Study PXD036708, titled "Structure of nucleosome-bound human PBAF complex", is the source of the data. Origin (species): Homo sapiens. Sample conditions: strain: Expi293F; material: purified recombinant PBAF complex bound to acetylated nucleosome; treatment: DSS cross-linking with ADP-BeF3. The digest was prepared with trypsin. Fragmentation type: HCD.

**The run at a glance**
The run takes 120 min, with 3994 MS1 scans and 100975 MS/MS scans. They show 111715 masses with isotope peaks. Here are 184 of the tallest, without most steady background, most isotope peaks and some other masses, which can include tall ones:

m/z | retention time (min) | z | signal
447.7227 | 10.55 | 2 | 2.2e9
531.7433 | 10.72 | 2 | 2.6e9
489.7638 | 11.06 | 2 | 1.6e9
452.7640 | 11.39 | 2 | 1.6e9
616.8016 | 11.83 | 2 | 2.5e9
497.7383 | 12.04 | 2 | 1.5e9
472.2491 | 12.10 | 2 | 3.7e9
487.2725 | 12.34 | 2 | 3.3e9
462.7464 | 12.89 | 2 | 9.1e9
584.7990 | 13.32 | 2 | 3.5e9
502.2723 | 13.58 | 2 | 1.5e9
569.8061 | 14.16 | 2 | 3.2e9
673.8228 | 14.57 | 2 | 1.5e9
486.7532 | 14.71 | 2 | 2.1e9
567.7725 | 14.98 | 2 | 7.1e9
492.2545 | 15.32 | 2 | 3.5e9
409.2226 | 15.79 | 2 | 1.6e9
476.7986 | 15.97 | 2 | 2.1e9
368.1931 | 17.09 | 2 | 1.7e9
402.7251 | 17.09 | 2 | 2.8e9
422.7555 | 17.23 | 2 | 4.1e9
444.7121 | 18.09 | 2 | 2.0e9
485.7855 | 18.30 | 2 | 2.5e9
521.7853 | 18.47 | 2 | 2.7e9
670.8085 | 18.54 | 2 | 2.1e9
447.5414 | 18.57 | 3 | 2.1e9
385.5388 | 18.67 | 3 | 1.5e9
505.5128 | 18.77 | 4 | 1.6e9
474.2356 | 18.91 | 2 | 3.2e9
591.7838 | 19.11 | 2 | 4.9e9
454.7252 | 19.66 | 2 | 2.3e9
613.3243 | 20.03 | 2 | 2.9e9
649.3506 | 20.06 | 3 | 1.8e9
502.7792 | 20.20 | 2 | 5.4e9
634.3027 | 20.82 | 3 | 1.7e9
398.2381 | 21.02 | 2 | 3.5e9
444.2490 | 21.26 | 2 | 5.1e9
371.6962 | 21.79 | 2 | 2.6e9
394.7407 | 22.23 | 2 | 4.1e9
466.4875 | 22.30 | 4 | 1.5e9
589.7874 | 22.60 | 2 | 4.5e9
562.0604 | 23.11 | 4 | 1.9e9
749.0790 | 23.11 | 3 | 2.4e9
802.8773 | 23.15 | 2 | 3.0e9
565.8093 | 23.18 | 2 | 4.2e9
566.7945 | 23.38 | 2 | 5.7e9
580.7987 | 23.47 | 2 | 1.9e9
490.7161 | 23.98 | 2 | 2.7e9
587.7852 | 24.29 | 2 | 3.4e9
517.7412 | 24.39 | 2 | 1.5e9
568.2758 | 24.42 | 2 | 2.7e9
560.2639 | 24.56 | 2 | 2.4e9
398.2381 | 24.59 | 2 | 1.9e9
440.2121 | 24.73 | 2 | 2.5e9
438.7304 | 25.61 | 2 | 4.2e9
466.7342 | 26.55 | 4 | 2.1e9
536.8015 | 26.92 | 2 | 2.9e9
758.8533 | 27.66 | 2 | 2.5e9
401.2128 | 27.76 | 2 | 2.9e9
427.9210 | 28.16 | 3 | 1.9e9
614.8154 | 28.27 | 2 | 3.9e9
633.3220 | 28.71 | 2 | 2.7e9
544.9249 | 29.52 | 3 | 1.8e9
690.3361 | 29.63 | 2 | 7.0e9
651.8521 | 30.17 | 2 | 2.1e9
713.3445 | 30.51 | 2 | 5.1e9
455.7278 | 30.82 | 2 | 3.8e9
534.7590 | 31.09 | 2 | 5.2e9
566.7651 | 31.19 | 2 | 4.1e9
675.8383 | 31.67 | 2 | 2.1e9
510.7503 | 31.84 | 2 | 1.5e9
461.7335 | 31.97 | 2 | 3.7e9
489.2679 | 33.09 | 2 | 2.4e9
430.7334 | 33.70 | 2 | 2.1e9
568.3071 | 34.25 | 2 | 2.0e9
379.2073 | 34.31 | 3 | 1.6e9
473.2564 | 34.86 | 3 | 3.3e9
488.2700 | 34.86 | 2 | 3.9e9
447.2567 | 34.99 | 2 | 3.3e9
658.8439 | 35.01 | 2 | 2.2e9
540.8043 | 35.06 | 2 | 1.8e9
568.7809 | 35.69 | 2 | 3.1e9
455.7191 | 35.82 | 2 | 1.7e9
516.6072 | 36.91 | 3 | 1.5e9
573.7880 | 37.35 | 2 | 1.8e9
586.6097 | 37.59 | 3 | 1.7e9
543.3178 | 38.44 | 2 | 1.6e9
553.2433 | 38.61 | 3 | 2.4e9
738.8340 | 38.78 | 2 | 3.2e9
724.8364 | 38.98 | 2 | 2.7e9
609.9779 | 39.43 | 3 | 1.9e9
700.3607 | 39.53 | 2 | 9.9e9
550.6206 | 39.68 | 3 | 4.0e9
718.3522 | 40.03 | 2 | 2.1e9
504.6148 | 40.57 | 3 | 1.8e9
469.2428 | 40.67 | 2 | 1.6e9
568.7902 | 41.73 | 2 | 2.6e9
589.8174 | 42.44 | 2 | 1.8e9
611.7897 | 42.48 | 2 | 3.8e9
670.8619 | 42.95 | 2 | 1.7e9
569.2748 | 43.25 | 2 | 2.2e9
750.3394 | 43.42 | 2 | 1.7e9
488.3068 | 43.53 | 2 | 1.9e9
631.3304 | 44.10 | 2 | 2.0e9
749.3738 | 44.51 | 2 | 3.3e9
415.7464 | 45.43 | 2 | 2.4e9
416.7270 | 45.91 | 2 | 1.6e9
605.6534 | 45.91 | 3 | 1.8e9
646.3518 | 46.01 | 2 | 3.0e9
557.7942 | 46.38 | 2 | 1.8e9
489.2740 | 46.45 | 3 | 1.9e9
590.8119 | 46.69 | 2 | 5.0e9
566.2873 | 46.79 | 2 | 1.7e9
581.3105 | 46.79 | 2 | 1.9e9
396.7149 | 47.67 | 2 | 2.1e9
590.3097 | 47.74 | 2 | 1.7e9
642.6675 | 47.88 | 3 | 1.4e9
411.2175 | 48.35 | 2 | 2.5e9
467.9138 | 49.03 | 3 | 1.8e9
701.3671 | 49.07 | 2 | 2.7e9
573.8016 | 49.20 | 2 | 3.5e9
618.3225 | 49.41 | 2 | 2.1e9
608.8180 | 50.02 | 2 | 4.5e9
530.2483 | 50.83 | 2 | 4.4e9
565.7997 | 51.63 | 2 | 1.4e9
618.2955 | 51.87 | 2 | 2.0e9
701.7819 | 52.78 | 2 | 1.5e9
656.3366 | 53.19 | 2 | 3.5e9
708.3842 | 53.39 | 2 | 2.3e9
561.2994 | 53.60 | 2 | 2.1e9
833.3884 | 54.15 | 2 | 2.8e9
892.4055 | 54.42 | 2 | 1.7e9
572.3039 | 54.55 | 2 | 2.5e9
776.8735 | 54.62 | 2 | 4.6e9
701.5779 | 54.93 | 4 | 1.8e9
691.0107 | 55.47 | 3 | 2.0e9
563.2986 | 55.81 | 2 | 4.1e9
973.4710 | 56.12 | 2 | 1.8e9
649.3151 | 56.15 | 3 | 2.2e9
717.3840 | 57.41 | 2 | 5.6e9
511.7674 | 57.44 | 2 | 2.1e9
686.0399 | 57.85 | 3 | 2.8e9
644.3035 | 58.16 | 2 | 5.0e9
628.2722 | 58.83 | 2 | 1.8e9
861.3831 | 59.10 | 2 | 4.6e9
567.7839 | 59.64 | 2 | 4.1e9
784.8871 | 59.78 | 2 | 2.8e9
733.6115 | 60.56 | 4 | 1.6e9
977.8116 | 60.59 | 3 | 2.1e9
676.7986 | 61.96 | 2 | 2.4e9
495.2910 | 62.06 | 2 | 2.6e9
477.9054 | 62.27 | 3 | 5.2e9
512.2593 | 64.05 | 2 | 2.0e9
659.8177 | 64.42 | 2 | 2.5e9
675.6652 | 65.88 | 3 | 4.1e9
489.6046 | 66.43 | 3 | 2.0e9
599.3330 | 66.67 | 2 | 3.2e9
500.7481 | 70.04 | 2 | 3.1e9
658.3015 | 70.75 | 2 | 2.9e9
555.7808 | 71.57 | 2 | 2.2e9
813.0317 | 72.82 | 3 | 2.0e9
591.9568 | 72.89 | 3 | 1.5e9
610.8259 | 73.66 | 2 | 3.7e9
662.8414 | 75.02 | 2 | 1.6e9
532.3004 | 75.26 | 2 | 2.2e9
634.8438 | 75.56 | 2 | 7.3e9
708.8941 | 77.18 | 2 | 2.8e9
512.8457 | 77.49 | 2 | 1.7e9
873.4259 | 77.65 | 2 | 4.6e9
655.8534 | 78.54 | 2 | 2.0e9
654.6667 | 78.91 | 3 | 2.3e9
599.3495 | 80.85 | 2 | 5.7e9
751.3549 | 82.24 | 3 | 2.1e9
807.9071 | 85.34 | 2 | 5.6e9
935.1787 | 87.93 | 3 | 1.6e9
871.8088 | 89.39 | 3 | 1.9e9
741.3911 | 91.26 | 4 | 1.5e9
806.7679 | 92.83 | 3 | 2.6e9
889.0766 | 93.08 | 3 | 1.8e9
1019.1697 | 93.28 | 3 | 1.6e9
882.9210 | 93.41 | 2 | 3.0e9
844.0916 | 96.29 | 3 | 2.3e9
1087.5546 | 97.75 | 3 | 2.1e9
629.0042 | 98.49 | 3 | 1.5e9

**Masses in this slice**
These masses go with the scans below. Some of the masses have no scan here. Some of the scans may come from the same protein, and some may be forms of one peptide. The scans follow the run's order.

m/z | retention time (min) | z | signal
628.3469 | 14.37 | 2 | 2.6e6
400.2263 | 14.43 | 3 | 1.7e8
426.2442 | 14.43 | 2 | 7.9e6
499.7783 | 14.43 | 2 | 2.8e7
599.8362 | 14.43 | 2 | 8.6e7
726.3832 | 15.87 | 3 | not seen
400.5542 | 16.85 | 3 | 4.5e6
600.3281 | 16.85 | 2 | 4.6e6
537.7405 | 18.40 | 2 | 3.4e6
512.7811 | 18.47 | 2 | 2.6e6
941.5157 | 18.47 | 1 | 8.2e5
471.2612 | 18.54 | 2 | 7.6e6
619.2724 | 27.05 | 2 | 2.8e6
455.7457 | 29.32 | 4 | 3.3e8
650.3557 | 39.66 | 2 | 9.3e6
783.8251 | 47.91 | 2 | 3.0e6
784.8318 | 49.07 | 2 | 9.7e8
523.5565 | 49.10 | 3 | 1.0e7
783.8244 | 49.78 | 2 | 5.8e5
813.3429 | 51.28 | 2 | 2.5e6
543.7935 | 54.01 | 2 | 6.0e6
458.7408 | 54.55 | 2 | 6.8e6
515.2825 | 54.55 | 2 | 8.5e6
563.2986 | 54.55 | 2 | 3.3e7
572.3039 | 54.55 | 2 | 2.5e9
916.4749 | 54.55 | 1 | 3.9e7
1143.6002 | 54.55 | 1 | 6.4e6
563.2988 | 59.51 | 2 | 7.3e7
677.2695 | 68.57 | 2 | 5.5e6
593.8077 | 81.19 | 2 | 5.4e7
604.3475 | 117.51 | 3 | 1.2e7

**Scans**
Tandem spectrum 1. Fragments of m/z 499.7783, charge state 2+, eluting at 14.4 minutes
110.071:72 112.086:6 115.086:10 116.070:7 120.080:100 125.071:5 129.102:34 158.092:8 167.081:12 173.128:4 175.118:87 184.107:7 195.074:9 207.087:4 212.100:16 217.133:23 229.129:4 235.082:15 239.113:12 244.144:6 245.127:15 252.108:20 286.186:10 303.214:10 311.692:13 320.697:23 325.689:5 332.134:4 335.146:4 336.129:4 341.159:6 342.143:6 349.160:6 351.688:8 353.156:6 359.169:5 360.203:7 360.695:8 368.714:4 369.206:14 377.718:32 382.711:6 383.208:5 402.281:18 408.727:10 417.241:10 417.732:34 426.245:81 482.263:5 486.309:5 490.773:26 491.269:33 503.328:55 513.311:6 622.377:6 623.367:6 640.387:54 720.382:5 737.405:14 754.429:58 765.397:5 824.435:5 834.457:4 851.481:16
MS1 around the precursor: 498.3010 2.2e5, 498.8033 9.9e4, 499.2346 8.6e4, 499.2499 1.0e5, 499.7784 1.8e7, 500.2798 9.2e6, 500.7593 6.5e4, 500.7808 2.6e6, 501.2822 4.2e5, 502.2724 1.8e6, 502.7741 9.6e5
Marked peaks:
110.071,immonium H
112.086,immonium R-NH3
120.080,immonium F
158.092,y1-NH3
175.118,y1
217.133,a2
239.113,internal HT
245.127,b2
252.108,internal NH
286.186,y2-NH3
303.214,y2
311.692,y5-H2O(2+)
320.697,y5(2+)
335.146,internal NHT-H2O
341.159,b3-H2O
342.143,b3-NH3
349.160,internal PNH
353.156,internal NHT
359.169,b3
368.714,y6-H2O(2+)
369.206,y6-NH3(2+)
377.718,y6(2+)
402.281,y3
417.241,y7-H2O(2+)
417.732,y7-NH3(2+)
426.245,y7(2+)
490.773,precursor-H2O(2+)
491.269,precursor-NH3(2+)
503.328,y4
622.377,y5-H2O
640.387,y5
737.405,y6-NH3
754.429,y6
824.435,b7
834.457,y7-NH3
851.481,y7
Potential peptides:
1. FPNHTVKR, 0.99

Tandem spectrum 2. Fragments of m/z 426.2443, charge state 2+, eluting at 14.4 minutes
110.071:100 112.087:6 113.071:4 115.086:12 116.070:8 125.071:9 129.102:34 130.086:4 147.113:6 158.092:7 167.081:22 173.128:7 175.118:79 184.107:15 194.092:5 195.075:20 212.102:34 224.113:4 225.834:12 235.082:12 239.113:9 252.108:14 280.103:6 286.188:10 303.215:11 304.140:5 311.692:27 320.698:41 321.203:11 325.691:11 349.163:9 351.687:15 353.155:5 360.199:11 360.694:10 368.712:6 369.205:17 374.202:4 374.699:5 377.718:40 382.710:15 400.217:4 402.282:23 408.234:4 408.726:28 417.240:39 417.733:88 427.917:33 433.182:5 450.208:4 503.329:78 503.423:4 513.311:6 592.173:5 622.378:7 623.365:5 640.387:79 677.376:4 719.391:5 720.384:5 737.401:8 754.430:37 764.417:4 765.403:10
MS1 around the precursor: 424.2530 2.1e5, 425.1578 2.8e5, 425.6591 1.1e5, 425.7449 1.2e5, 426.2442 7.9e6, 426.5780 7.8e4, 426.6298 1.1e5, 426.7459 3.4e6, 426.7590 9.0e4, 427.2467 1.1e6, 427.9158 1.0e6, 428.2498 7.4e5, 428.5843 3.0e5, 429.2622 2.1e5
Against scan 1, the neutral mass is about 147.07 Da lighter. The two peak together, so the shorter may have broken off the longer in the ion source. Shared peaks include scan 1's y1, y2, y3, y4, y5, y5(2+), y6 and y6(2+). Moved by the same mass: that scan's b3 to 212.102 (b2 here), b7 to 677.376 (b6 here).
Marked peaks:
110.071,immonium H
112.087,immonium R-NH3
158.092,y1-NH3
175.118,y1
184.107,a2
194.092,b2-H2O
195.075,b2-NH3
212.102,b2
224.113,internal NH-CO
239.113,internal HT
252.108,internal NH
286.188,y2-NH3
303.215,y2
311.692,y5-H2O(2+)
320.698,y5(2+)
349.163,b3
353.155,internal NHT
368.712,y6-H2O(2+)
369.205,y6-NH3(2+)
377.718,y6(2+)
402.282,y3
417.240,precursor-H2O(2+)
417.733,precursor-NH3(2+)
433.182,b4-NH3
450.208,b4
503.329,y4
622.378,y5-H2O
623.365,y5-NH3
640.387,y5
677.376,b6
737.401,y6-NH3
754.430,y6
Potential peptides:
1. PNHTVKR, 0.99

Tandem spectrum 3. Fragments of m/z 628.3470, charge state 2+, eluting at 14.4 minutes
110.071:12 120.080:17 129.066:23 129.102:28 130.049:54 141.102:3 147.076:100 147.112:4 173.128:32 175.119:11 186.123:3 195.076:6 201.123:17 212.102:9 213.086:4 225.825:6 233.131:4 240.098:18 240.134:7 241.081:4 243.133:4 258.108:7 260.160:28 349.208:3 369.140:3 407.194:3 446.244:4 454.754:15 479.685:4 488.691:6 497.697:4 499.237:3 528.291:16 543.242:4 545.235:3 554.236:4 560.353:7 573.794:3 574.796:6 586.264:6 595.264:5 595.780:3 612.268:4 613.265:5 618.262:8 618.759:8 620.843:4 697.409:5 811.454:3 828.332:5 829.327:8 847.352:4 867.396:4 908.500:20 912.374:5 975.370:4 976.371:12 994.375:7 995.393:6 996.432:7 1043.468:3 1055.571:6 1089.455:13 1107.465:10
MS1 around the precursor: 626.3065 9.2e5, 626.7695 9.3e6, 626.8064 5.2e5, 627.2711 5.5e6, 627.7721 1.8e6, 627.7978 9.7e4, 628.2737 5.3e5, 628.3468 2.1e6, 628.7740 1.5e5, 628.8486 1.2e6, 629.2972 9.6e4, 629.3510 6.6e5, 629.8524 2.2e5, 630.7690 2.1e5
Marked peaks:
110.071,immonium H
120.080,immonium F
173.128,a2
175.119,y1
201.123,b2
349.208,y5(2+)
446.244,y7-NH3(2+)
454.754,y7(2+)
528.291,y8(2+)
560.353,y4
697.409,y5
811.454,y6
908.500,y7
1055.571,y8
Potential peptides:
1. TVFPNHTVK(cam)R, 0.70

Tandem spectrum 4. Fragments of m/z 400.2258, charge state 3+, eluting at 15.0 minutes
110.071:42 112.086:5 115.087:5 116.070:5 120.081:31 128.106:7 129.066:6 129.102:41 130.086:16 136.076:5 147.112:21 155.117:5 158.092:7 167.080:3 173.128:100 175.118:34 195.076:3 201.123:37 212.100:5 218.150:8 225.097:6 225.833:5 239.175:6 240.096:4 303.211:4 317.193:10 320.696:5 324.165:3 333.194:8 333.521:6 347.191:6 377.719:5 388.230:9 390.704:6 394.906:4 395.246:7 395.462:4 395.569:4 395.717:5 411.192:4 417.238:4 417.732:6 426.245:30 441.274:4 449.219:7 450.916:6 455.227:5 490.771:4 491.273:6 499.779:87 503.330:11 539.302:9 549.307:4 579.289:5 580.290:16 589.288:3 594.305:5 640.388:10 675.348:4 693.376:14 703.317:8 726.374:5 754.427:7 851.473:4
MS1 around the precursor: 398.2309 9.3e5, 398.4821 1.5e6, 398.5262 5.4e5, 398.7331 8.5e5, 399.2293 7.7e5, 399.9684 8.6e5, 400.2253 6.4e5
Against scan 1, this peptide measures about 200.11 Da heavier. The two peak together, so the shorter may have broken off the longer in the ion source. The peaks in common include that scan's y2, y4, y5, y5(2+), y6, y6(2+), y7 and y7(2+).
Marked peaks:
110.071,immonium H
112.086,immonium R-NH3
120.081,immonium F
158.092,y1-NH3
173.128,a2
175.118,y1
201.123,b2
303.211,y2
320.696,y5(2+)
333.521,y8(3+)
377.719,y6(2+)
417.238,y7-H2O(2+)
417.732,y7-NH3(2+)
426.245,y7(2+)
490.771,y8-H2O(2+)
491.273,y8-NH3(2+)
499.779,y8(2+)
503.330,y4
549.307,y9(2+)
640.388,y5
754.427,y6
851.473,y7
Potential peptides:
1. TVFPNHTVKR, 0.99

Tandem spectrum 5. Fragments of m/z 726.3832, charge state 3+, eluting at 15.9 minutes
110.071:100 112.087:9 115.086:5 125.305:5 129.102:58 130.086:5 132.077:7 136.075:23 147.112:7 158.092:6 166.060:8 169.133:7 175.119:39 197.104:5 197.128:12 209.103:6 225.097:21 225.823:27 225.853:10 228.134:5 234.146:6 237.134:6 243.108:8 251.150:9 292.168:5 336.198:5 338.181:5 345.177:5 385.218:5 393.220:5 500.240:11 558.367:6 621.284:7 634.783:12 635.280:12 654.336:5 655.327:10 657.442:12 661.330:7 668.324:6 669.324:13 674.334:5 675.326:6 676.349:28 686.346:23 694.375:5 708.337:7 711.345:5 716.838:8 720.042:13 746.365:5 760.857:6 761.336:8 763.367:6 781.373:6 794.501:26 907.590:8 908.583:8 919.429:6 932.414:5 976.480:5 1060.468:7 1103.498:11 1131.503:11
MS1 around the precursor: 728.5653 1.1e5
Marked peaks:
110.071,immonium H
112.087,immonium R-NH3
158.092,y1-NH3
175.119,y1
385.218,b3
500.240,b4
558.367,y5
634.783,b12(2+)
635.280,b12(2+) 13C
657.442,y6
720.042,precursor-NH3(3+)
761.336,b7
794.501,y7
907.590,y8
932.414,b9
1060.468,b10
1131.503,b11
Potential peptides:
1. RVEDSSSNGQAHIHVVGVKR with an M+2 precursor, 0.99

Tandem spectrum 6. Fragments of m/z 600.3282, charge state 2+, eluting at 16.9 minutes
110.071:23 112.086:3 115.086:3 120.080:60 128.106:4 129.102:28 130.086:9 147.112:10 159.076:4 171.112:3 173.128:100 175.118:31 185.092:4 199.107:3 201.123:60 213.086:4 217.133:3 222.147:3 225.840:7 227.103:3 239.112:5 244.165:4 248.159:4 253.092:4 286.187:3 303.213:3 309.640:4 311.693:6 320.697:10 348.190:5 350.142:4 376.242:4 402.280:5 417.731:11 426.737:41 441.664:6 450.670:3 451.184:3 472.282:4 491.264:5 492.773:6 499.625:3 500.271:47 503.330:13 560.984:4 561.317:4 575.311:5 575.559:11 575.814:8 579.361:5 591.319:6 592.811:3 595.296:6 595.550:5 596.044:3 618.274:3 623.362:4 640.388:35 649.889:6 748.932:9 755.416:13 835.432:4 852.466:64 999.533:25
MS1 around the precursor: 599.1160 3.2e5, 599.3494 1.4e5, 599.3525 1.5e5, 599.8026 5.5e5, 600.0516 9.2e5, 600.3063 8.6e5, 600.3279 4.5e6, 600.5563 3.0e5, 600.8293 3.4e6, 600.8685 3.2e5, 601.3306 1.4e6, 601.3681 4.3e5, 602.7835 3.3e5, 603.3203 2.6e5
Relative to scan 4, this peptide measures about 0.99 Da heavier. Shared peaks include that scan's b2, y1, y2, y4, y5 and y5(2+). Moved by the same mass, divided by the ion's charge: that scan's y6 to 755.416, y7 to 852.466, y7(2+) to 426.737, y8(2+) to 500.271.
Marked peaks:
110.071,immonium H
112.086,immonium R-NH3
120.080,immonium F
173.128,a2
175.118,y1
185.092,internal PN(deam)-CO
201.123,b2
213.086,internal PN(deam)
239.112,internal HT
253.092,internal N(deam)H
286.187,y2-NH3
303.213,y2
311.693,y5-H2O(2+)
320.697,y5(2+)
348.190,b3
350.142,internal PN(deam)H
402.280,y3
417.731,y7-H2O(2+)
426.737,y7(2+)
491.264,y8-H2O(2+)
500.271,y8(2+)
503.330,y4
591.319,precursor-H2O(2+)
623.362,y5-NH3
640.388,y5
755.416,y6
835.432,y7-NH3
852.466,y7
999.533,y8
Potential peptides:
1. TVFPN(deam)HTVKR, 0.99

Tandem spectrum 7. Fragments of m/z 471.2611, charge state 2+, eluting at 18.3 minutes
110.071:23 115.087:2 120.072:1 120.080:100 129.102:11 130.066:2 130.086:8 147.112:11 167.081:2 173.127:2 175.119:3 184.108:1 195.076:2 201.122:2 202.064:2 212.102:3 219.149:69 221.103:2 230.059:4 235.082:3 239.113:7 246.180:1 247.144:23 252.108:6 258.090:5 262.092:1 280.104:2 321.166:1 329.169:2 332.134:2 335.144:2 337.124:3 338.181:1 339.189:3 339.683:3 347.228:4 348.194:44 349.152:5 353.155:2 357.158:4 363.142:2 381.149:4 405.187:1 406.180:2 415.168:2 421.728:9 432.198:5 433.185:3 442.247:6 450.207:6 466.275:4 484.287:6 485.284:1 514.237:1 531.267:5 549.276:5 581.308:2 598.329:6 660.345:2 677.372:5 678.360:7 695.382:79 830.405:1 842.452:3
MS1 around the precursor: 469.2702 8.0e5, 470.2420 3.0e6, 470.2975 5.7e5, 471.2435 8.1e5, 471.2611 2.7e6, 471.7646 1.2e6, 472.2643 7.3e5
Marked peaks:
110.071,immonium H
120.080,immonium F
129.102,y1-H2O
130.086,y1-NH3
147.112,y1
173.127,internal TV-CO
184.108,internal PN-CO
201.122,internal TV
212.102,internal PN
219.149,a2
221.103,internal HT-H2O
239.113,internal HT
246.180,y2
247.144,b2
252.108,internal NH
335.144,internal NHT-H2O
338.181,internal HTV
339.189,y6-H2O(2+)
339.683,y6-NH3(2+)
347.228,y3
348.194,y6(2+)
353.155,internal NHT
421.728,y7(2+)
450.207,internal PNHT
466.275,y4-H2O
484.287,y4
549.276,internal PNHTV
581.308,y5-NH3
598.329,y5
677.372,y6-H2O
678.360,y6-NH3
695.382,y6
842.452,y7
Potential peptides:
1. VFPNHTVK, 0.99

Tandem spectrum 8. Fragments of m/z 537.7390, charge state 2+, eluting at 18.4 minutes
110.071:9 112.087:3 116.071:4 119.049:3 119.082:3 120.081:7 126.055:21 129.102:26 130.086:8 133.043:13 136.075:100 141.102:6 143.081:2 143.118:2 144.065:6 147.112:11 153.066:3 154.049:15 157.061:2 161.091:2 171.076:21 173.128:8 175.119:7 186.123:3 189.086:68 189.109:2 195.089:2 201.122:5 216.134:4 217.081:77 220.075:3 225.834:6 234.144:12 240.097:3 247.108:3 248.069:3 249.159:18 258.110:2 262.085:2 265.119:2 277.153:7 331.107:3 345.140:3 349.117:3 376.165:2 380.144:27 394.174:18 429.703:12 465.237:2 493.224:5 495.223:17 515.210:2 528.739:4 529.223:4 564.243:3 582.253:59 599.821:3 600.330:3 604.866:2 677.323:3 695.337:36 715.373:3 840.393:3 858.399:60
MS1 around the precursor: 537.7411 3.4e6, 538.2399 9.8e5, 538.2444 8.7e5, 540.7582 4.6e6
Marked peaks:
129.102,y1-H2O
130.086,y1-NH3
133.043,immonium C(cam)
136.075,immonium Y
147.112,y1
173.128,internal LS-CO
189.086,a2
201.122,internal LS
216.134,y2-H2O
217.081,b2
220.075,internal C(cam)S-CO
234.144,y2
248.069,internal C(cam)S
249.159,internal YL-CO
262.085,internal TC(cam)
277.153,internal YL
331.107,internal STC(cam)-H2O
349.117,internal STC(cam)
376.165,y3-H2O
380.144,b3
394.174,y3
429.703,y7(2+)
493.224,b4
495.223,y4
528.739,precursor-H2O(2+)
529.223,precursor-NH3(2+)
564.243,y5-H2O
582.253,y5
677.323,y6-H2O
695.337,y6
840.393,y7-H2O
858.399,y7
Potential peptides:
1. SEYLSTC(cam)SK, 0.99

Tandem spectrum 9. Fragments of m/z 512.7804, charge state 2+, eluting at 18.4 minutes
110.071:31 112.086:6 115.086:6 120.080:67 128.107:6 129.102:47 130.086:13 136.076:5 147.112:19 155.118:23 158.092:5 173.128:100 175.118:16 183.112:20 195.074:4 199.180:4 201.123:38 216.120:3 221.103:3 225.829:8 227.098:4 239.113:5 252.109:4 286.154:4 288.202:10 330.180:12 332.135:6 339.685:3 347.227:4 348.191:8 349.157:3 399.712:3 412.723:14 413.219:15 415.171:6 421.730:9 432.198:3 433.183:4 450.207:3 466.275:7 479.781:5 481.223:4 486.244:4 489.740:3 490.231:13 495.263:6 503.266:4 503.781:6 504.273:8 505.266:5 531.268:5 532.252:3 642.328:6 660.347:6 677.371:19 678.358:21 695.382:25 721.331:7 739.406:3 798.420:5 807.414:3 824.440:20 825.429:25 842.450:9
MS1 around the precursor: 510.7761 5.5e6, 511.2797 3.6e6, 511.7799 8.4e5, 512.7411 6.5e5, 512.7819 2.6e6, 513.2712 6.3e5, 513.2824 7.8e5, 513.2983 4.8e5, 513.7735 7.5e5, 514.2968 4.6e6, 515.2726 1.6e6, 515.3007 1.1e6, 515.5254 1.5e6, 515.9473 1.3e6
Against scan 4, the neutral mass is about 174.11 Da lighter. The peaks in common include scan 4's b2. Shifted by that mass, divided by the ion's charge: scan 4's y5 to 466.275 (y4 here), y7 to 677.371 (y6 here), y8(2+) to 412.723 (y7(2+) here).
Marked peaks:
110.071,immonium H
120.080,immonium F
129.102,y1-H2O
130.086,y1-NH3
147.112,y1
173.128,a2
183.112,b2-H2O
201.123,b2
221.103,internal HT(-h2o)
252.109,internal NH
330.180,b3-H2O
348.191,b3
412.723,y7(2+)
432.198,internal PNHT(-h2o)
466.275,y4
531.268,internal PNHT(-h2o)V
660.347,y6-NH3
677.371,y6
807.414,y7-NH3
824.440,y7
Potential peptides:
1. TVFPNHT(-h2o)VK, 0.50
2. T(-h2o)VFPNHTVK, 0.05

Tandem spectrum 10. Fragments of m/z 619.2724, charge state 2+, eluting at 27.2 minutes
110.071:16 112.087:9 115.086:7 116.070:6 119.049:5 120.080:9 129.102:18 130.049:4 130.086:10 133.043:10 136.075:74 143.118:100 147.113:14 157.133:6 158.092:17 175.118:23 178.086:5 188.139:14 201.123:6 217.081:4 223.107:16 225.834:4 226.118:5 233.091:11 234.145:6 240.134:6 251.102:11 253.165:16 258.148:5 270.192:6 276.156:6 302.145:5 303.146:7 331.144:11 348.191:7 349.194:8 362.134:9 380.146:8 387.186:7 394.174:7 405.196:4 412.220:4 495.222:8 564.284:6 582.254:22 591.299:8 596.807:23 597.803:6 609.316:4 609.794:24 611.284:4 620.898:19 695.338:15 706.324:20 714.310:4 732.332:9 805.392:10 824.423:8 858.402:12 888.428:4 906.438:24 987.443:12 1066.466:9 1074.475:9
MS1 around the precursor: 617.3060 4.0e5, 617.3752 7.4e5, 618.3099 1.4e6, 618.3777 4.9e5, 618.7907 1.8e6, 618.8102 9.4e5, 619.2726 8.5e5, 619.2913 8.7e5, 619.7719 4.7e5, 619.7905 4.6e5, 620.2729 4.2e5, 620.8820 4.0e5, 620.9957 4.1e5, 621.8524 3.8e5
Against scan 8, the neutral mass is about 163.07 Da heavier. Shared peaks include scan 8's y1, y2, y3, y4, y5, y6 and y7. Moved by the same mass: that scan's b2 to 380.146 (b3 here).
Marked peaks:
129.102,y1-H2O
130.086,y1-NH3
133.043,immonium C(cam)
136.075,immonium Y
147.113,y1
223.107,a2
233.091,b2-H2O
234.145,y2
251.102,b2
362.134,b3-H2O
380.146,b3
394.174,y3
495.222,y4
582.254,y5
695.338,y6
858.402,y7
987.443,y8
1074.475,y9
Potential peptides:
1. YSEYLSTC(cam)SK, 0.99

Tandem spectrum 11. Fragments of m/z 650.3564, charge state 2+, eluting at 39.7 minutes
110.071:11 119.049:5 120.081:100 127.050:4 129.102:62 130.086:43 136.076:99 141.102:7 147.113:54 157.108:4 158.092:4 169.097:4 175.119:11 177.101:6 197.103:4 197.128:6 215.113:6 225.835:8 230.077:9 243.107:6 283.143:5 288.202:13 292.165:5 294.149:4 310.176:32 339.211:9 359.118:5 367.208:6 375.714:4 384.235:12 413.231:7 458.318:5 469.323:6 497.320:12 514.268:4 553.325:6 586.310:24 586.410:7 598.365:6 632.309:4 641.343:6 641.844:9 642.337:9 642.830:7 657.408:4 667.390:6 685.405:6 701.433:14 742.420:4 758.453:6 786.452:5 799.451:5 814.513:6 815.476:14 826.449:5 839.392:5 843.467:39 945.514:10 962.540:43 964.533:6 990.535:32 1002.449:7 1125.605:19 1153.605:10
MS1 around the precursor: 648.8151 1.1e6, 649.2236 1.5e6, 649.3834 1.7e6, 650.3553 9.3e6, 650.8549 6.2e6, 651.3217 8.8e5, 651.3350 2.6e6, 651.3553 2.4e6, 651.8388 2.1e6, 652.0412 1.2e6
Marked peaks:
120.081,immonium F
129.102,y1-H2O
130.086,y1-NH3
136.076,immonium Y
147.113,y1
197.103,b2-NH3
292.165,y2-H2O
310.176,y2
367.208,b4-NH3
384.235,b4
413.231,b9-H2O(2+)
469.323,a5
497.320,b5
514.268,y4
598.365,b6
641.343,precursor-H2O(2+)
641.844,precursor-NH3(2+)
657.408,a7
667.390,b7-H2O
685.405,b7
758.453,a8
786.452,b8
815.476,a9
826.449,b9-NH3
843.467,b9
962.540,a10
990.535,b10
1125.605,a11
1153.605,b11
Potential peptides:
1. RGGILTSTGFYK, 0.99

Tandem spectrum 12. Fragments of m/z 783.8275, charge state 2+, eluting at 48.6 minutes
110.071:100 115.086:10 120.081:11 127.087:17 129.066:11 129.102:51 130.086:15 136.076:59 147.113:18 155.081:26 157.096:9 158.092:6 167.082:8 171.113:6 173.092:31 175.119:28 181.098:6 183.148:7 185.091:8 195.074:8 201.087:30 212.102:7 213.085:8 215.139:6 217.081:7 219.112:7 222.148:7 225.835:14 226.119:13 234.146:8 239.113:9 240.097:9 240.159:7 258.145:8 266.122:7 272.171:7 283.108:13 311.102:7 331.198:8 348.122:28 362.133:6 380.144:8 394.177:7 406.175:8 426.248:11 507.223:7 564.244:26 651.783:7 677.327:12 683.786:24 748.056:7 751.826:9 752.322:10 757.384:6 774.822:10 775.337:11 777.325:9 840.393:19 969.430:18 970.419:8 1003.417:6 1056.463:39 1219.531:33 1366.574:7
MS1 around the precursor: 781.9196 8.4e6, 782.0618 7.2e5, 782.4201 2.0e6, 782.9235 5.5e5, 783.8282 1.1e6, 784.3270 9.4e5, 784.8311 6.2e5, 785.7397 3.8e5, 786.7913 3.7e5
Marked peaks:
129.102,y1-H2O
130.086,y1-NH3
136.076,immonium Y
147.113,y1
173.092,a2
201.087,b2
217.081,internal SE
234.146,y2
348.122,b3
362.133,internal YSE-H2O
380.144,internal YSE
394.177,y3
564.244,y5
651.783,y11-CH4SO(2+)
677.327,y6
683.786,y11(2+)
751.826,precursor-CH4SO(2+)
752.322,precursor-CH4SO(2+) 13C
774.822,precursor-H2O(2+)
840.393,y7
969.430,y8
1003.417,b8
1056.463,y9
1219.531,y10
1366.574,y11
Potential peptides:
1. AEM(ox)YSEYLST(-h2o)C(cam)SK, 0.50
2. AEM(ox)YSEYLS(-h2o)TC(cam)SK, 0.40

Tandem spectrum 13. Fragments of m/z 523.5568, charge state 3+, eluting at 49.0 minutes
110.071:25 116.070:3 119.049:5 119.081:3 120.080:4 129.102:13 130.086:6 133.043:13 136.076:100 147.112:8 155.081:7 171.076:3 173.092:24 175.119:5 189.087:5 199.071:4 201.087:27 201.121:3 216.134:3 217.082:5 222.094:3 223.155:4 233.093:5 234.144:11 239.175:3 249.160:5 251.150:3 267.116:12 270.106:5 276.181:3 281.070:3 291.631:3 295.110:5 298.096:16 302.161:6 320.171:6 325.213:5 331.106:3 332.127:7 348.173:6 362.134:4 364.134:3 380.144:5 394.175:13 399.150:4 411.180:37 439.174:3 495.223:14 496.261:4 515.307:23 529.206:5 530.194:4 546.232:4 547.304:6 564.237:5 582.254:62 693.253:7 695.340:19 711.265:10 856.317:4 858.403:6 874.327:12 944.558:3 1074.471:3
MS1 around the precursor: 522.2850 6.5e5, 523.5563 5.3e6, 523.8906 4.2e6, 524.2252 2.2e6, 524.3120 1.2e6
Relative to scan 10, the neutral mass is about 331.12 Da heavier. Recurring here: that scan's y1, y2, y3, y4, y5, y6, y7 and y9. Shifted by that mass: scan 10's b3 to 711.265 (b6 here).
Marked peaks:
129.102,y1-H2O
130.086,y1-NH3
133.043,immonium C(cam)
136.076,immonium Y
147.112,y1
171.076,internal ST-H2O
173.092,a2
189.087,internal ST
199.071,internal SE-H2O
201.087,b2
201.121,internal LS
216.134,y2-H2O
217.082,internal SE
234.144,y2
267.116,internal MY-CO
291.631,y5(2+)
295.110,internal MY
332.127,b3
348.173,y6(2+)
362.134,internal YSE-H2O
380.144,internal YSE
394.175,y3
495.223,y4
582.254,y5
693.253,b6-H2O
695.340,y6
711.265,b6
856.317,b7-H2O
858.403,y7
874.327,b7
1074.471,y9
Potential peptides:
1. AEMYSEYLSTC(cam)SK, 0.99

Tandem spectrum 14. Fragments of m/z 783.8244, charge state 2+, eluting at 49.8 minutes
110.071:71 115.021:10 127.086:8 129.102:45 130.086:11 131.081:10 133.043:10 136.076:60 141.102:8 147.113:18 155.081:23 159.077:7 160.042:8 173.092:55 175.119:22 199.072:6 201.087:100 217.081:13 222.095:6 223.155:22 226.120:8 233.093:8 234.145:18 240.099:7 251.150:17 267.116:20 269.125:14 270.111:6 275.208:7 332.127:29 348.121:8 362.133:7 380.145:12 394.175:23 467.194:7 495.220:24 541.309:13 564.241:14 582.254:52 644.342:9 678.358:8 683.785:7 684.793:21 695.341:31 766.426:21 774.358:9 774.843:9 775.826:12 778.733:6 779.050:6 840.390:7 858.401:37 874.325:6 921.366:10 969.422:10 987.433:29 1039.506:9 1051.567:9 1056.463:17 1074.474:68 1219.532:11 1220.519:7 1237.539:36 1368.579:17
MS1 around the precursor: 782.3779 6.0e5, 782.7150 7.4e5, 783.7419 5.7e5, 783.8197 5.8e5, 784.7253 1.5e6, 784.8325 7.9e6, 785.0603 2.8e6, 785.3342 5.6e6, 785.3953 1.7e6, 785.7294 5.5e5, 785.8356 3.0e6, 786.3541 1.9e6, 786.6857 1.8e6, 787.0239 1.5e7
Relative to scan 13, this peptide measures about 2.01 Da lighter. Recurring here: scan 13's b2, y1, y2, y3, y4, y5, y6 and y7.
Marked peaks:
129.102,y1-H2O
130.086,y1-NH3
133.043,immonium C(cam)
136.076,immonium Y
147.113,y1
173.092,a2
199.072,internal S(-h2o)E
201.087,b2
233.093,internal YS(-h2o)
234.145,y2
348.121,b3
362.133,internal YS(-h2o)E
394.175,y3
495.220,y4
564.241,y5-H2O
582.254,y5
683.785,y11(2+)
695.341,y6
840.390,y7-H2O
858.401,y7
1056.463,y9
1219.532,y10
Potential peptides:
1. AEM(ox)YS(-h2o)EYLSTC(cam)SK, 0.65

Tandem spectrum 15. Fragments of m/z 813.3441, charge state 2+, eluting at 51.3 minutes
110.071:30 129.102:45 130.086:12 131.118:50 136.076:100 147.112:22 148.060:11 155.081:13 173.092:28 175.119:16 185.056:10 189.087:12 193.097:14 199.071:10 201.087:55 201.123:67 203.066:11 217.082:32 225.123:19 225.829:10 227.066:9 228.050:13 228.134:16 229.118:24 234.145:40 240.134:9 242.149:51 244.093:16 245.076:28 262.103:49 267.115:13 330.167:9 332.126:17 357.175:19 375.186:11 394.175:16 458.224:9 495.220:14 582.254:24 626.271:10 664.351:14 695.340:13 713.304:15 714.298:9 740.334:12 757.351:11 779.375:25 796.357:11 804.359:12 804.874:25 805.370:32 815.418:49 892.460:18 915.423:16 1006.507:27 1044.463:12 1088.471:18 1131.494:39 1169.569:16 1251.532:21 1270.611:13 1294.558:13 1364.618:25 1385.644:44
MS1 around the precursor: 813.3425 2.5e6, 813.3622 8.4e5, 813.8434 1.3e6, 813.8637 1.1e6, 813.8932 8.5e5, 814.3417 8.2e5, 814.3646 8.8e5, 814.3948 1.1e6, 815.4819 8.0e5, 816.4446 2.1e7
Marked peaks: none
Potential peptides: not identified

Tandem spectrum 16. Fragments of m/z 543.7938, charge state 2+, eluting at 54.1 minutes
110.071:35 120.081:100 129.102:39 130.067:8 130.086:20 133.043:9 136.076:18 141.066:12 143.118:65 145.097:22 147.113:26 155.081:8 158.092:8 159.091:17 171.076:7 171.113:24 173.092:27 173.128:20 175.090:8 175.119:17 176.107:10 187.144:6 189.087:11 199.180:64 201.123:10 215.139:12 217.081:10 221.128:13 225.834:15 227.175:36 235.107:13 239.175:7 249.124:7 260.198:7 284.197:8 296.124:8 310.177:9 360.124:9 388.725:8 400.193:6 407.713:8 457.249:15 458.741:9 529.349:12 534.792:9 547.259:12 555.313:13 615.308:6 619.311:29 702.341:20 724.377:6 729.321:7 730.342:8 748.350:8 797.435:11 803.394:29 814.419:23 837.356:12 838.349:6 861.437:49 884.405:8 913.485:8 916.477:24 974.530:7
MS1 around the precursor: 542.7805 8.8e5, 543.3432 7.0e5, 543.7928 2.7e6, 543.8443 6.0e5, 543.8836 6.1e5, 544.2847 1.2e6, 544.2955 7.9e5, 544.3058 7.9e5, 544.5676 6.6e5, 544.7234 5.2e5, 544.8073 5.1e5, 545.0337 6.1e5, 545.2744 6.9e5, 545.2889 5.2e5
Relative to scan 11, this peptide measures about 213.13 Da lighter. Shared peaks include scan 11's y1 and y2. Shifted by that mass: that scan's b4 to 171.113 (b2 here), b5 to 284.197 (b3 here).
Marked peaks:
120.081,immonium F
129.102,y1-H2O
130.086,y1-NH3
136.076,immonium Y
143.118,a2
147.113,y1
171.113,b2
284.197,b3
310.177,y2
457.249,y3
458.741,y8(2+)
534.792,precursor-H2O(2+)
555.313,b6-H2O
615.308,y5
702.341,y6
803.394,y7
916.477,y8
Potential peptides:
1. GILTSTGFYK, 0.99

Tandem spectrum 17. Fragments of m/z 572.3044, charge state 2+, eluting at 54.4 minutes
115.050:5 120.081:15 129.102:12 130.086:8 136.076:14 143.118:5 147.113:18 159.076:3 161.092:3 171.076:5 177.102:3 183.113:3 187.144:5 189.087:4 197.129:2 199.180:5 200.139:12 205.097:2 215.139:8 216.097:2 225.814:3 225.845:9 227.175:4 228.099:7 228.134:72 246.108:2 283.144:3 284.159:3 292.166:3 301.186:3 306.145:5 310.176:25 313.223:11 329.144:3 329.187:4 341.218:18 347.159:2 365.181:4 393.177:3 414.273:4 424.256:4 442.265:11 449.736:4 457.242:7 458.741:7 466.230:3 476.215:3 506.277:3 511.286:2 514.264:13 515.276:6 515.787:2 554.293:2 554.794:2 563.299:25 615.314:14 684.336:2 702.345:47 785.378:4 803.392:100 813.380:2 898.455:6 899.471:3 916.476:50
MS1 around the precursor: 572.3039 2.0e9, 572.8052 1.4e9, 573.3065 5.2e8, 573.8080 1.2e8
Relative to scan 16, the neutral mass is about 57.02 Da heavier. The peaks in common include scan 16's y1, y2, y3, y5, y6, y7, y8 and y8(2+). Moved by the same mass: scan 16's b2 to 228.134 (b3 here), b3 to 341.218 (b4 here).
Marked peaks:
115.050,b2
120.081,immonium F
129.102,y1-H2O
130.086,y1-NH3
136.076,immonium Y
147.113,y1
159.076,internal TG
161.092,internal TS-CO
171.076,internal TS-H2O
177.102,internal GF-CO
187.144,internal LT-CO
189.087,internal TS
197.129,internal LT-H2O
199.180,internal IL-CO
200.139,a3
205.097,internal GF
215.139,internal LT
227.175,internal IL
228.099,internal STG-H2O
228.134,b3
246.108,internal STG
292.166,y2-H2O
306.145,internal TGF
310.176,y2
313.223,a4
341.218,b4
393.177,internal STGF
414.273,a5
424.256,b5-H2O
442.265,b5
449.736,y8-H2O(2+)
457.242,y3
458.741,y8(2+)
506.277,y9-H2O(2+)
511.286,b6-H2O
514.264,y4
563.299,precursor-H2O(2+)
615.314,y5
684.336,y6-H2O
702.345,y6
785.378,y7-H2O
803.392,y7
916.476,y8
Potential peptides:
1. GGILTSTGFYK, 0.99

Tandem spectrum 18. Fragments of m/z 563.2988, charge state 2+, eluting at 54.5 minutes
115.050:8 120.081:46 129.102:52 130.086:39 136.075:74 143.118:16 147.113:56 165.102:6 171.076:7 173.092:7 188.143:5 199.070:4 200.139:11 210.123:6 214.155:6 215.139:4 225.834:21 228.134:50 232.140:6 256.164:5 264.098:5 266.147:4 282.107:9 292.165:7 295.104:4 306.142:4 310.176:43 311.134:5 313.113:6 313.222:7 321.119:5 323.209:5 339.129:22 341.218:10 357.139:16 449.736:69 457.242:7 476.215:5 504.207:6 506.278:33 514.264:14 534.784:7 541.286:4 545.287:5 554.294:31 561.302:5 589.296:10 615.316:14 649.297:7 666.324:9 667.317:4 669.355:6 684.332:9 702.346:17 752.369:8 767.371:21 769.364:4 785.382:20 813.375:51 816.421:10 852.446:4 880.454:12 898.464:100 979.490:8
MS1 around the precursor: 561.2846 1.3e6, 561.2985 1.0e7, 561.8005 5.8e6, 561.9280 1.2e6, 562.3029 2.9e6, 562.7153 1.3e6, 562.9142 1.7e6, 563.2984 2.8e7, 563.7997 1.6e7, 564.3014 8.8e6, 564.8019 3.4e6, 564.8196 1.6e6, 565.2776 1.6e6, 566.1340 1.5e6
Compared with scan 17, this peptide measures about 18.01 Da lighter. Shared peaks include that scan's b3, b4, y1, y2, y3, y4, y5 and y6. Shifted by that mass, divided by the ion's charge: scan 17's y7 to 785.382, y8 to 898.464, y8(2+) to 449.736.
Marked peaks:
115.050,b2
120.081,immonium F
129.102,y1-H2O
130.086,y1-NH3
136.075,immonium Y
147.113,y1
171.076,internal T(-h2o)S
200.139,a3
210.123,b3-H2O
228.134,b3
292.165,y2-H2O
306.142,internal TGF
310.176,y2
313.222,a4
323.209,b4-H2O
341.218,b4
449.736,y8(2+)
457.242,y3
506.278,y9(2+)
514.264,y4
534.784,y10(2+)
554.294,precursor-H2O(2+)
615.316,y5
669.355,b8
684.332,y6-H2O
702.346,y6
767.371,y7-H2O
785.382,y7
816.421,b9
880.454,y8-H2O
898.464,y8
979.490,b10
Potential peptides:
1. GGILT(-h2o)STGFYK, 0.75
2. GGILTS(-h2o)TGFYK, 0.15

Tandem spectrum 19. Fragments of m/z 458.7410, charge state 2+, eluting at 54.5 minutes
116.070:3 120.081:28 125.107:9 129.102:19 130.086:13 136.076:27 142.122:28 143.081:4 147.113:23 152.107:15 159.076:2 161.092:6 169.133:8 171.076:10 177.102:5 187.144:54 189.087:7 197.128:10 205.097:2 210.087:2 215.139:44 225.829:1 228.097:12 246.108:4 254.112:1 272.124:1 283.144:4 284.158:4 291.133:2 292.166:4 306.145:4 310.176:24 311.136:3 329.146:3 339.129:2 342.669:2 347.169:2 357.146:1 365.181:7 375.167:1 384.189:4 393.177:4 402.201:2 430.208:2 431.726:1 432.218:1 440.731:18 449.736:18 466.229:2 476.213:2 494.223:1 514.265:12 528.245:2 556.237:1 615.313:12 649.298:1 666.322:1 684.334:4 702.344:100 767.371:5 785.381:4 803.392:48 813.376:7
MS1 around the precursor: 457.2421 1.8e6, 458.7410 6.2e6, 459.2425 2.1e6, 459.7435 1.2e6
Against scan 16, the neutral mass is about 170.11 Da lighter. Recurring here: scan 16's y1, y2, y5, y6 and y7.
Marked peaks:
120.081,immonium F
129.102,y1-H2O
130.086,y1-NH3
136.076,immonium Y
147.113,y1
159.076,internal TG
161.092,internal TS-CO
171.076,internal TS-H2O
177.102,internal GF-CO
187.144,a2
189.087,internal TS
197.128,b2-H2O
205.097,internal GF
215.139,b2
228.097,internal STG-H2O
246.108,internal STG
284.158,b3-H2O
292.166,y2-H2O
306.145,internal TGF
310.176,y2
342.669,y6-H2O(2+)
393.177,internal STGF
402.201,y7(2+)
449.736,precursor-H2O(2+)
514.265,y4
615.313,y5
684.334,y6-H2O
702.344,y6
785.381,y7-H2O
803.392,y7
Potential peptides:
1. LTSTGFYK, 0.99

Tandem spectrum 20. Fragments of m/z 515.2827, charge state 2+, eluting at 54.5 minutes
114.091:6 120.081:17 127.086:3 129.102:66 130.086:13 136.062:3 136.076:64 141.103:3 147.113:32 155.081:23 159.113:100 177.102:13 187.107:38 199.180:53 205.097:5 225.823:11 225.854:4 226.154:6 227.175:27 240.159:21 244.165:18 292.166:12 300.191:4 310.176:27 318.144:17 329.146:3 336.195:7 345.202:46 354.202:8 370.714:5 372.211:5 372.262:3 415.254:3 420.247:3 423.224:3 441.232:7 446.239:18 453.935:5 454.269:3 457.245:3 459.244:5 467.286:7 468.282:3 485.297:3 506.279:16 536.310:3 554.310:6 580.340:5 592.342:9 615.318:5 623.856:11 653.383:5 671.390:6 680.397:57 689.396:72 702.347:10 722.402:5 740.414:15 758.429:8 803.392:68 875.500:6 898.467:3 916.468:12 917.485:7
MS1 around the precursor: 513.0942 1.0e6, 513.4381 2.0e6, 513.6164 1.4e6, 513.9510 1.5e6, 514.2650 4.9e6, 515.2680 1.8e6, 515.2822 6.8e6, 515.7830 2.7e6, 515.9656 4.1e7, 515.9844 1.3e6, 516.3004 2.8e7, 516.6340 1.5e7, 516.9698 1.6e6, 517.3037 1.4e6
Compared with scan 16, this peptide measures about 57.02 Da lighter. Recurring here: that scan's y1, y2, y3, y5, y6, y7 and y8. Shifted by that mass: scan 16's b3 to 227.175 (b2 here).
Marked peaks:
120.081,immonium F
129.102,y1-H2O
130.086,y1-NH3
136.076,immonium Y
147.113,y1
199.180,a2
227.175,b2
292.166,y2-H2O
310.176,y2
415.254,b4
457.245,y3
506.279,precursor-H2O(2+)
615.318,y5
702.347,y6
803.392,y7
898.467,y8-H2O
916.468,y8
Potential peptides:
1. ILTSTGFYK, 0.99

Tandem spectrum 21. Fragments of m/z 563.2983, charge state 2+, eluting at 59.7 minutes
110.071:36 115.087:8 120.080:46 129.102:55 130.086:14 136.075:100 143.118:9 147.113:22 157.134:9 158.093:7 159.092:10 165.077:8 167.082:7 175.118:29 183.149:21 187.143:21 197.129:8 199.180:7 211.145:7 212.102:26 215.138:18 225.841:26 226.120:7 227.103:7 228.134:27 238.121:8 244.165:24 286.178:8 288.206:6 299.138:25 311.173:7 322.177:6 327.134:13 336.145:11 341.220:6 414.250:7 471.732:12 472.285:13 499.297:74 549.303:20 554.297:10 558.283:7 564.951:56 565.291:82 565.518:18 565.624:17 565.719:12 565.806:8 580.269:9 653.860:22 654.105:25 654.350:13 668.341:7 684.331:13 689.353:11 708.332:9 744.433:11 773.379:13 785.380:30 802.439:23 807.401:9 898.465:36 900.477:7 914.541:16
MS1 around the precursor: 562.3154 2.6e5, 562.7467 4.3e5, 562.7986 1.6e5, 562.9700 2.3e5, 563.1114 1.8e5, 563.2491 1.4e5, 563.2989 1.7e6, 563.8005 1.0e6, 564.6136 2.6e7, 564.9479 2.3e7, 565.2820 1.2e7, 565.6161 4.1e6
Marked peaks:
120.080,immonium F
129.102,y1-H2O
130.086,y1-NH3
136.075,immonium Y
147.113,y1
228.134,b3
341.220,b4
554.297,precursor-H2O(2+)
580.269,y5-NH3
684.331,y6
785.380,y7
898.465,y8
Potential peptides:
1. GGILTST(-h2o)GFYK, 0.20
2. GGILTS(-h2o)TGFYK, 0.15

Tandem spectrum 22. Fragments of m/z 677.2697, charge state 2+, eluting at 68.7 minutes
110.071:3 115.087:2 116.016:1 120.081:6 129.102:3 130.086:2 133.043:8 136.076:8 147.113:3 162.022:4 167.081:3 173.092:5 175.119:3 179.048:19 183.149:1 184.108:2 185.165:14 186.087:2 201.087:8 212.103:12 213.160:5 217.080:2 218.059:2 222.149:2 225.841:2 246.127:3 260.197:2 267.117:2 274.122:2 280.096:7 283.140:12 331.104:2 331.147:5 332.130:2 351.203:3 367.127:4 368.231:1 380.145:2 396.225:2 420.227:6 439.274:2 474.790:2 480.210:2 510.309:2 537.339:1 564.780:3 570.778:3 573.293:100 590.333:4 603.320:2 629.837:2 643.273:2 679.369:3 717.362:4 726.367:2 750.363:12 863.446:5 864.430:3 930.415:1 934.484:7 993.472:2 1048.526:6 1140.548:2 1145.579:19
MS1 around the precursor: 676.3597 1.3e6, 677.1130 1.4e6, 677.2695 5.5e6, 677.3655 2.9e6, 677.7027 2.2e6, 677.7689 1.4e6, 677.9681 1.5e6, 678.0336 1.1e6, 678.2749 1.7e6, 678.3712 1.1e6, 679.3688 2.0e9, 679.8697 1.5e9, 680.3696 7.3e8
Relative to scan 13, this peptide measures about 215.12 Da lighter. Shared peaks include that scan's b2 and b3. Shifted by that mass: that scan's y3 to 179.048 (y1 here), y4 to 280.096 (y2 here), y5 to 367.127 (y3 here), y6 to 480.210 (y4 here), y7 to 643.273 (y5 here).
Marked peaks:
133.043,immonium C(cam)
136.076,immonium Y
173.092,a2
179.048,y1
201.087,b2
280.096,y2
332.130,b3
367.127,y3
480.210,y4
643.273,y5
Potential peptides:
1. AEMYSEYLSTC(cam), 0.99

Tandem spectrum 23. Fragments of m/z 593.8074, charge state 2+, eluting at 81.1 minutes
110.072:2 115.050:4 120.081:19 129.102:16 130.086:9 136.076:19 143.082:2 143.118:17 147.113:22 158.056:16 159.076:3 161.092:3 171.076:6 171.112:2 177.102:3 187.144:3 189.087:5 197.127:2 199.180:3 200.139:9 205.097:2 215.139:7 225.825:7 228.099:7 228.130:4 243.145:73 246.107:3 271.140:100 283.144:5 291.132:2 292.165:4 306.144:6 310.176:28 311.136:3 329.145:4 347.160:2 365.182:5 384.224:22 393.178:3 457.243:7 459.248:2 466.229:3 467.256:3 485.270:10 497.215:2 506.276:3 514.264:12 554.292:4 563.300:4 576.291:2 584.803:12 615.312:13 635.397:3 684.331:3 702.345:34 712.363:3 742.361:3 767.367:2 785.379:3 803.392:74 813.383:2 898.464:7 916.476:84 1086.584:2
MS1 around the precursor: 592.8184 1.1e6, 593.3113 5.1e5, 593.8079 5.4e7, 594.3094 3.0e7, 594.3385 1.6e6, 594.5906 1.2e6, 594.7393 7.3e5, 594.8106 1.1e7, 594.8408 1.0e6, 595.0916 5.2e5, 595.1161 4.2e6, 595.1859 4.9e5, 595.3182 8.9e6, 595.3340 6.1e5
Against scan 17, this peptide measures about 43.01 Da heavier. Recurring here: that scan's y1, y2, y3, y4, y5, y6, y7 and y8. Shifted by that mass: that scan's b2 to 158.056, b3 to 271.140, b4 to 384.224, b5 to 485.270.
Marked peaks:
120.081,immonium F
129.102,y1-H2O
130.086,y1-NH3
136.076,immonium Y
143.118,internal GI-CO
147.113,y1
158.056,b2
159.076,internal TG
161.092,internal TS-CO
171.076,internal TS-H2O
171.112,internal GI
177.102,internal GF-CO
187.144,internal LT-CO
189.087,internal TS
197.127,internal LT-H2O
205.097,internal GF
215.139,internal LT
228.099,internal STG-H2O
243.145,a3
246.107,internal STG
271.140,b3
283.144,internal FY-CO
292.165,y2-H2O
306.144,internal TGF
310.176,y2
311.136,internal FY
384.224,b4
393.178,internal STGF
457.243,y3
467.256,b5-H2O
485.270,b5
506.276,y9-H2O(2+)
514.264,y4
554.292,b6-H2O
584.803,precursor-H2O(2+)
615.312,y5
684.331,y6-H2O
702.345,y6
712.363,b8-H2O
785.379,y7-H2O
803.392,y7
898.464,y8-H2O
916.476,y8
1086.584,y10
Potential peptides:
1. (carb)-GGILTSTGFYK, 0.90

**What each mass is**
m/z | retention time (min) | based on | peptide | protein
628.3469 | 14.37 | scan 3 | TVFPNHTVK(cam)R (uncertain) | ARID2, if the peptide is right
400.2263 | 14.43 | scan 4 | TVFPNHTVKR | ARID2
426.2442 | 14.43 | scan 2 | PNHTVKR | ARID2
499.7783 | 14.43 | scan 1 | FPNHTVKR | ARID2
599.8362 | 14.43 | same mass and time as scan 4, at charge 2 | TVFPNHTVKR | ARID2
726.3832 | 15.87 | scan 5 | RVEDSSSNGQAHIHVVGVKR with an M+2 precursor | ARID2
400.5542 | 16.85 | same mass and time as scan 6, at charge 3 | TVFPN(deam)HTVKR | ARID2
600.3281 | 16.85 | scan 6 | TVFPN(deam)HTVKR | ARID2
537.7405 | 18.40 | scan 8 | SEYLSTC(cam)SK | ARID2
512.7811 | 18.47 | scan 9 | TVFPNHT(-h2o)VK (uncertain) | ARID2, if the peptide is right
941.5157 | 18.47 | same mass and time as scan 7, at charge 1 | VFPNHTVK | ARID2
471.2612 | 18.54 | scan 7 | VFPNHTVK | ARID2
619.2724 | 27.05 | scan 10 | YSEYLSTC(cam)SK | ARID2
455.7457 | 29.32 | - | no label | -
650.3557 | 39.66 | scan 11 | RGGILTSTGFYK | ARID2
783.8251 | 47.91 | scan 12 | AEM(ox)YSEYLST(-h2o)C(cam)SK (site uncertain) | ARID2
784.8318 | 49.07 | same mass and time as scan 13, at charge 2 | AEMYSEYLSTC(cam)SK | ARID2
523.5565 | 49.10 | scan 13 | AEMYSEYLSTC(cam)SK | ARID2
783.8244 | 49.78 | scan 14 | AEM(ox)YS(-h2o)EYLSTC(cam)SK (uncertain) | ARID2, if the peptide is right
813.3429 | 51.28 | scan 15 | no label | -
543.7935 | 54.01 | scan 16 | GILTSTGFYK | ARID2
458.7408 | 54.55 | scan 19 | LTSTGFYK | ARID2
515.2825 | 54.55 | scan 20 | ILTSTGFYK | ARID2
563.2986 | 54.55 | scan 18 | GGILT(-h2o)STGFYK (site uncertain) | ARID2
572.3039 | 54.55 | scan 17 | GGILTSTGFYK | ARID2
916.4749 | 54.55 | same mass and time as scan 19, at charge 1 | LTSTGFYK | ARID2
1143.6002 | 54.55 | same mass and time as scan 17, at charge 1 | GGILTSTGFYK | ARID2
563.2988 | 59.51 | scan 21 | GGILTST(-h2o)GFYK (only a guess) | ARID2, if the peptide is right
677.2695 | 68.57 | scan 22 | AEMYSEYLSTC(cam) | ARID2
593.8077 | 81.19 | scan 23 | (carb)-GGILTSTGFYK | ARID2
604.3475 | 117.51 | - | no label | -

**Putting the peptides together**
- Scans 1, 2, 4, 5, 6, 7, 8, 10, 11, 12, 13, 16, 17, 18, 19, 20, 22 and 23: 14 peptides of AT-rich interactive domain-containing protein 2 (ARID2, Q68CP9). These scans cover residues 543-555, 558-569 and 573-601 of its 1835 residues. Scans 3, 9, 14 and 21 may belong here too.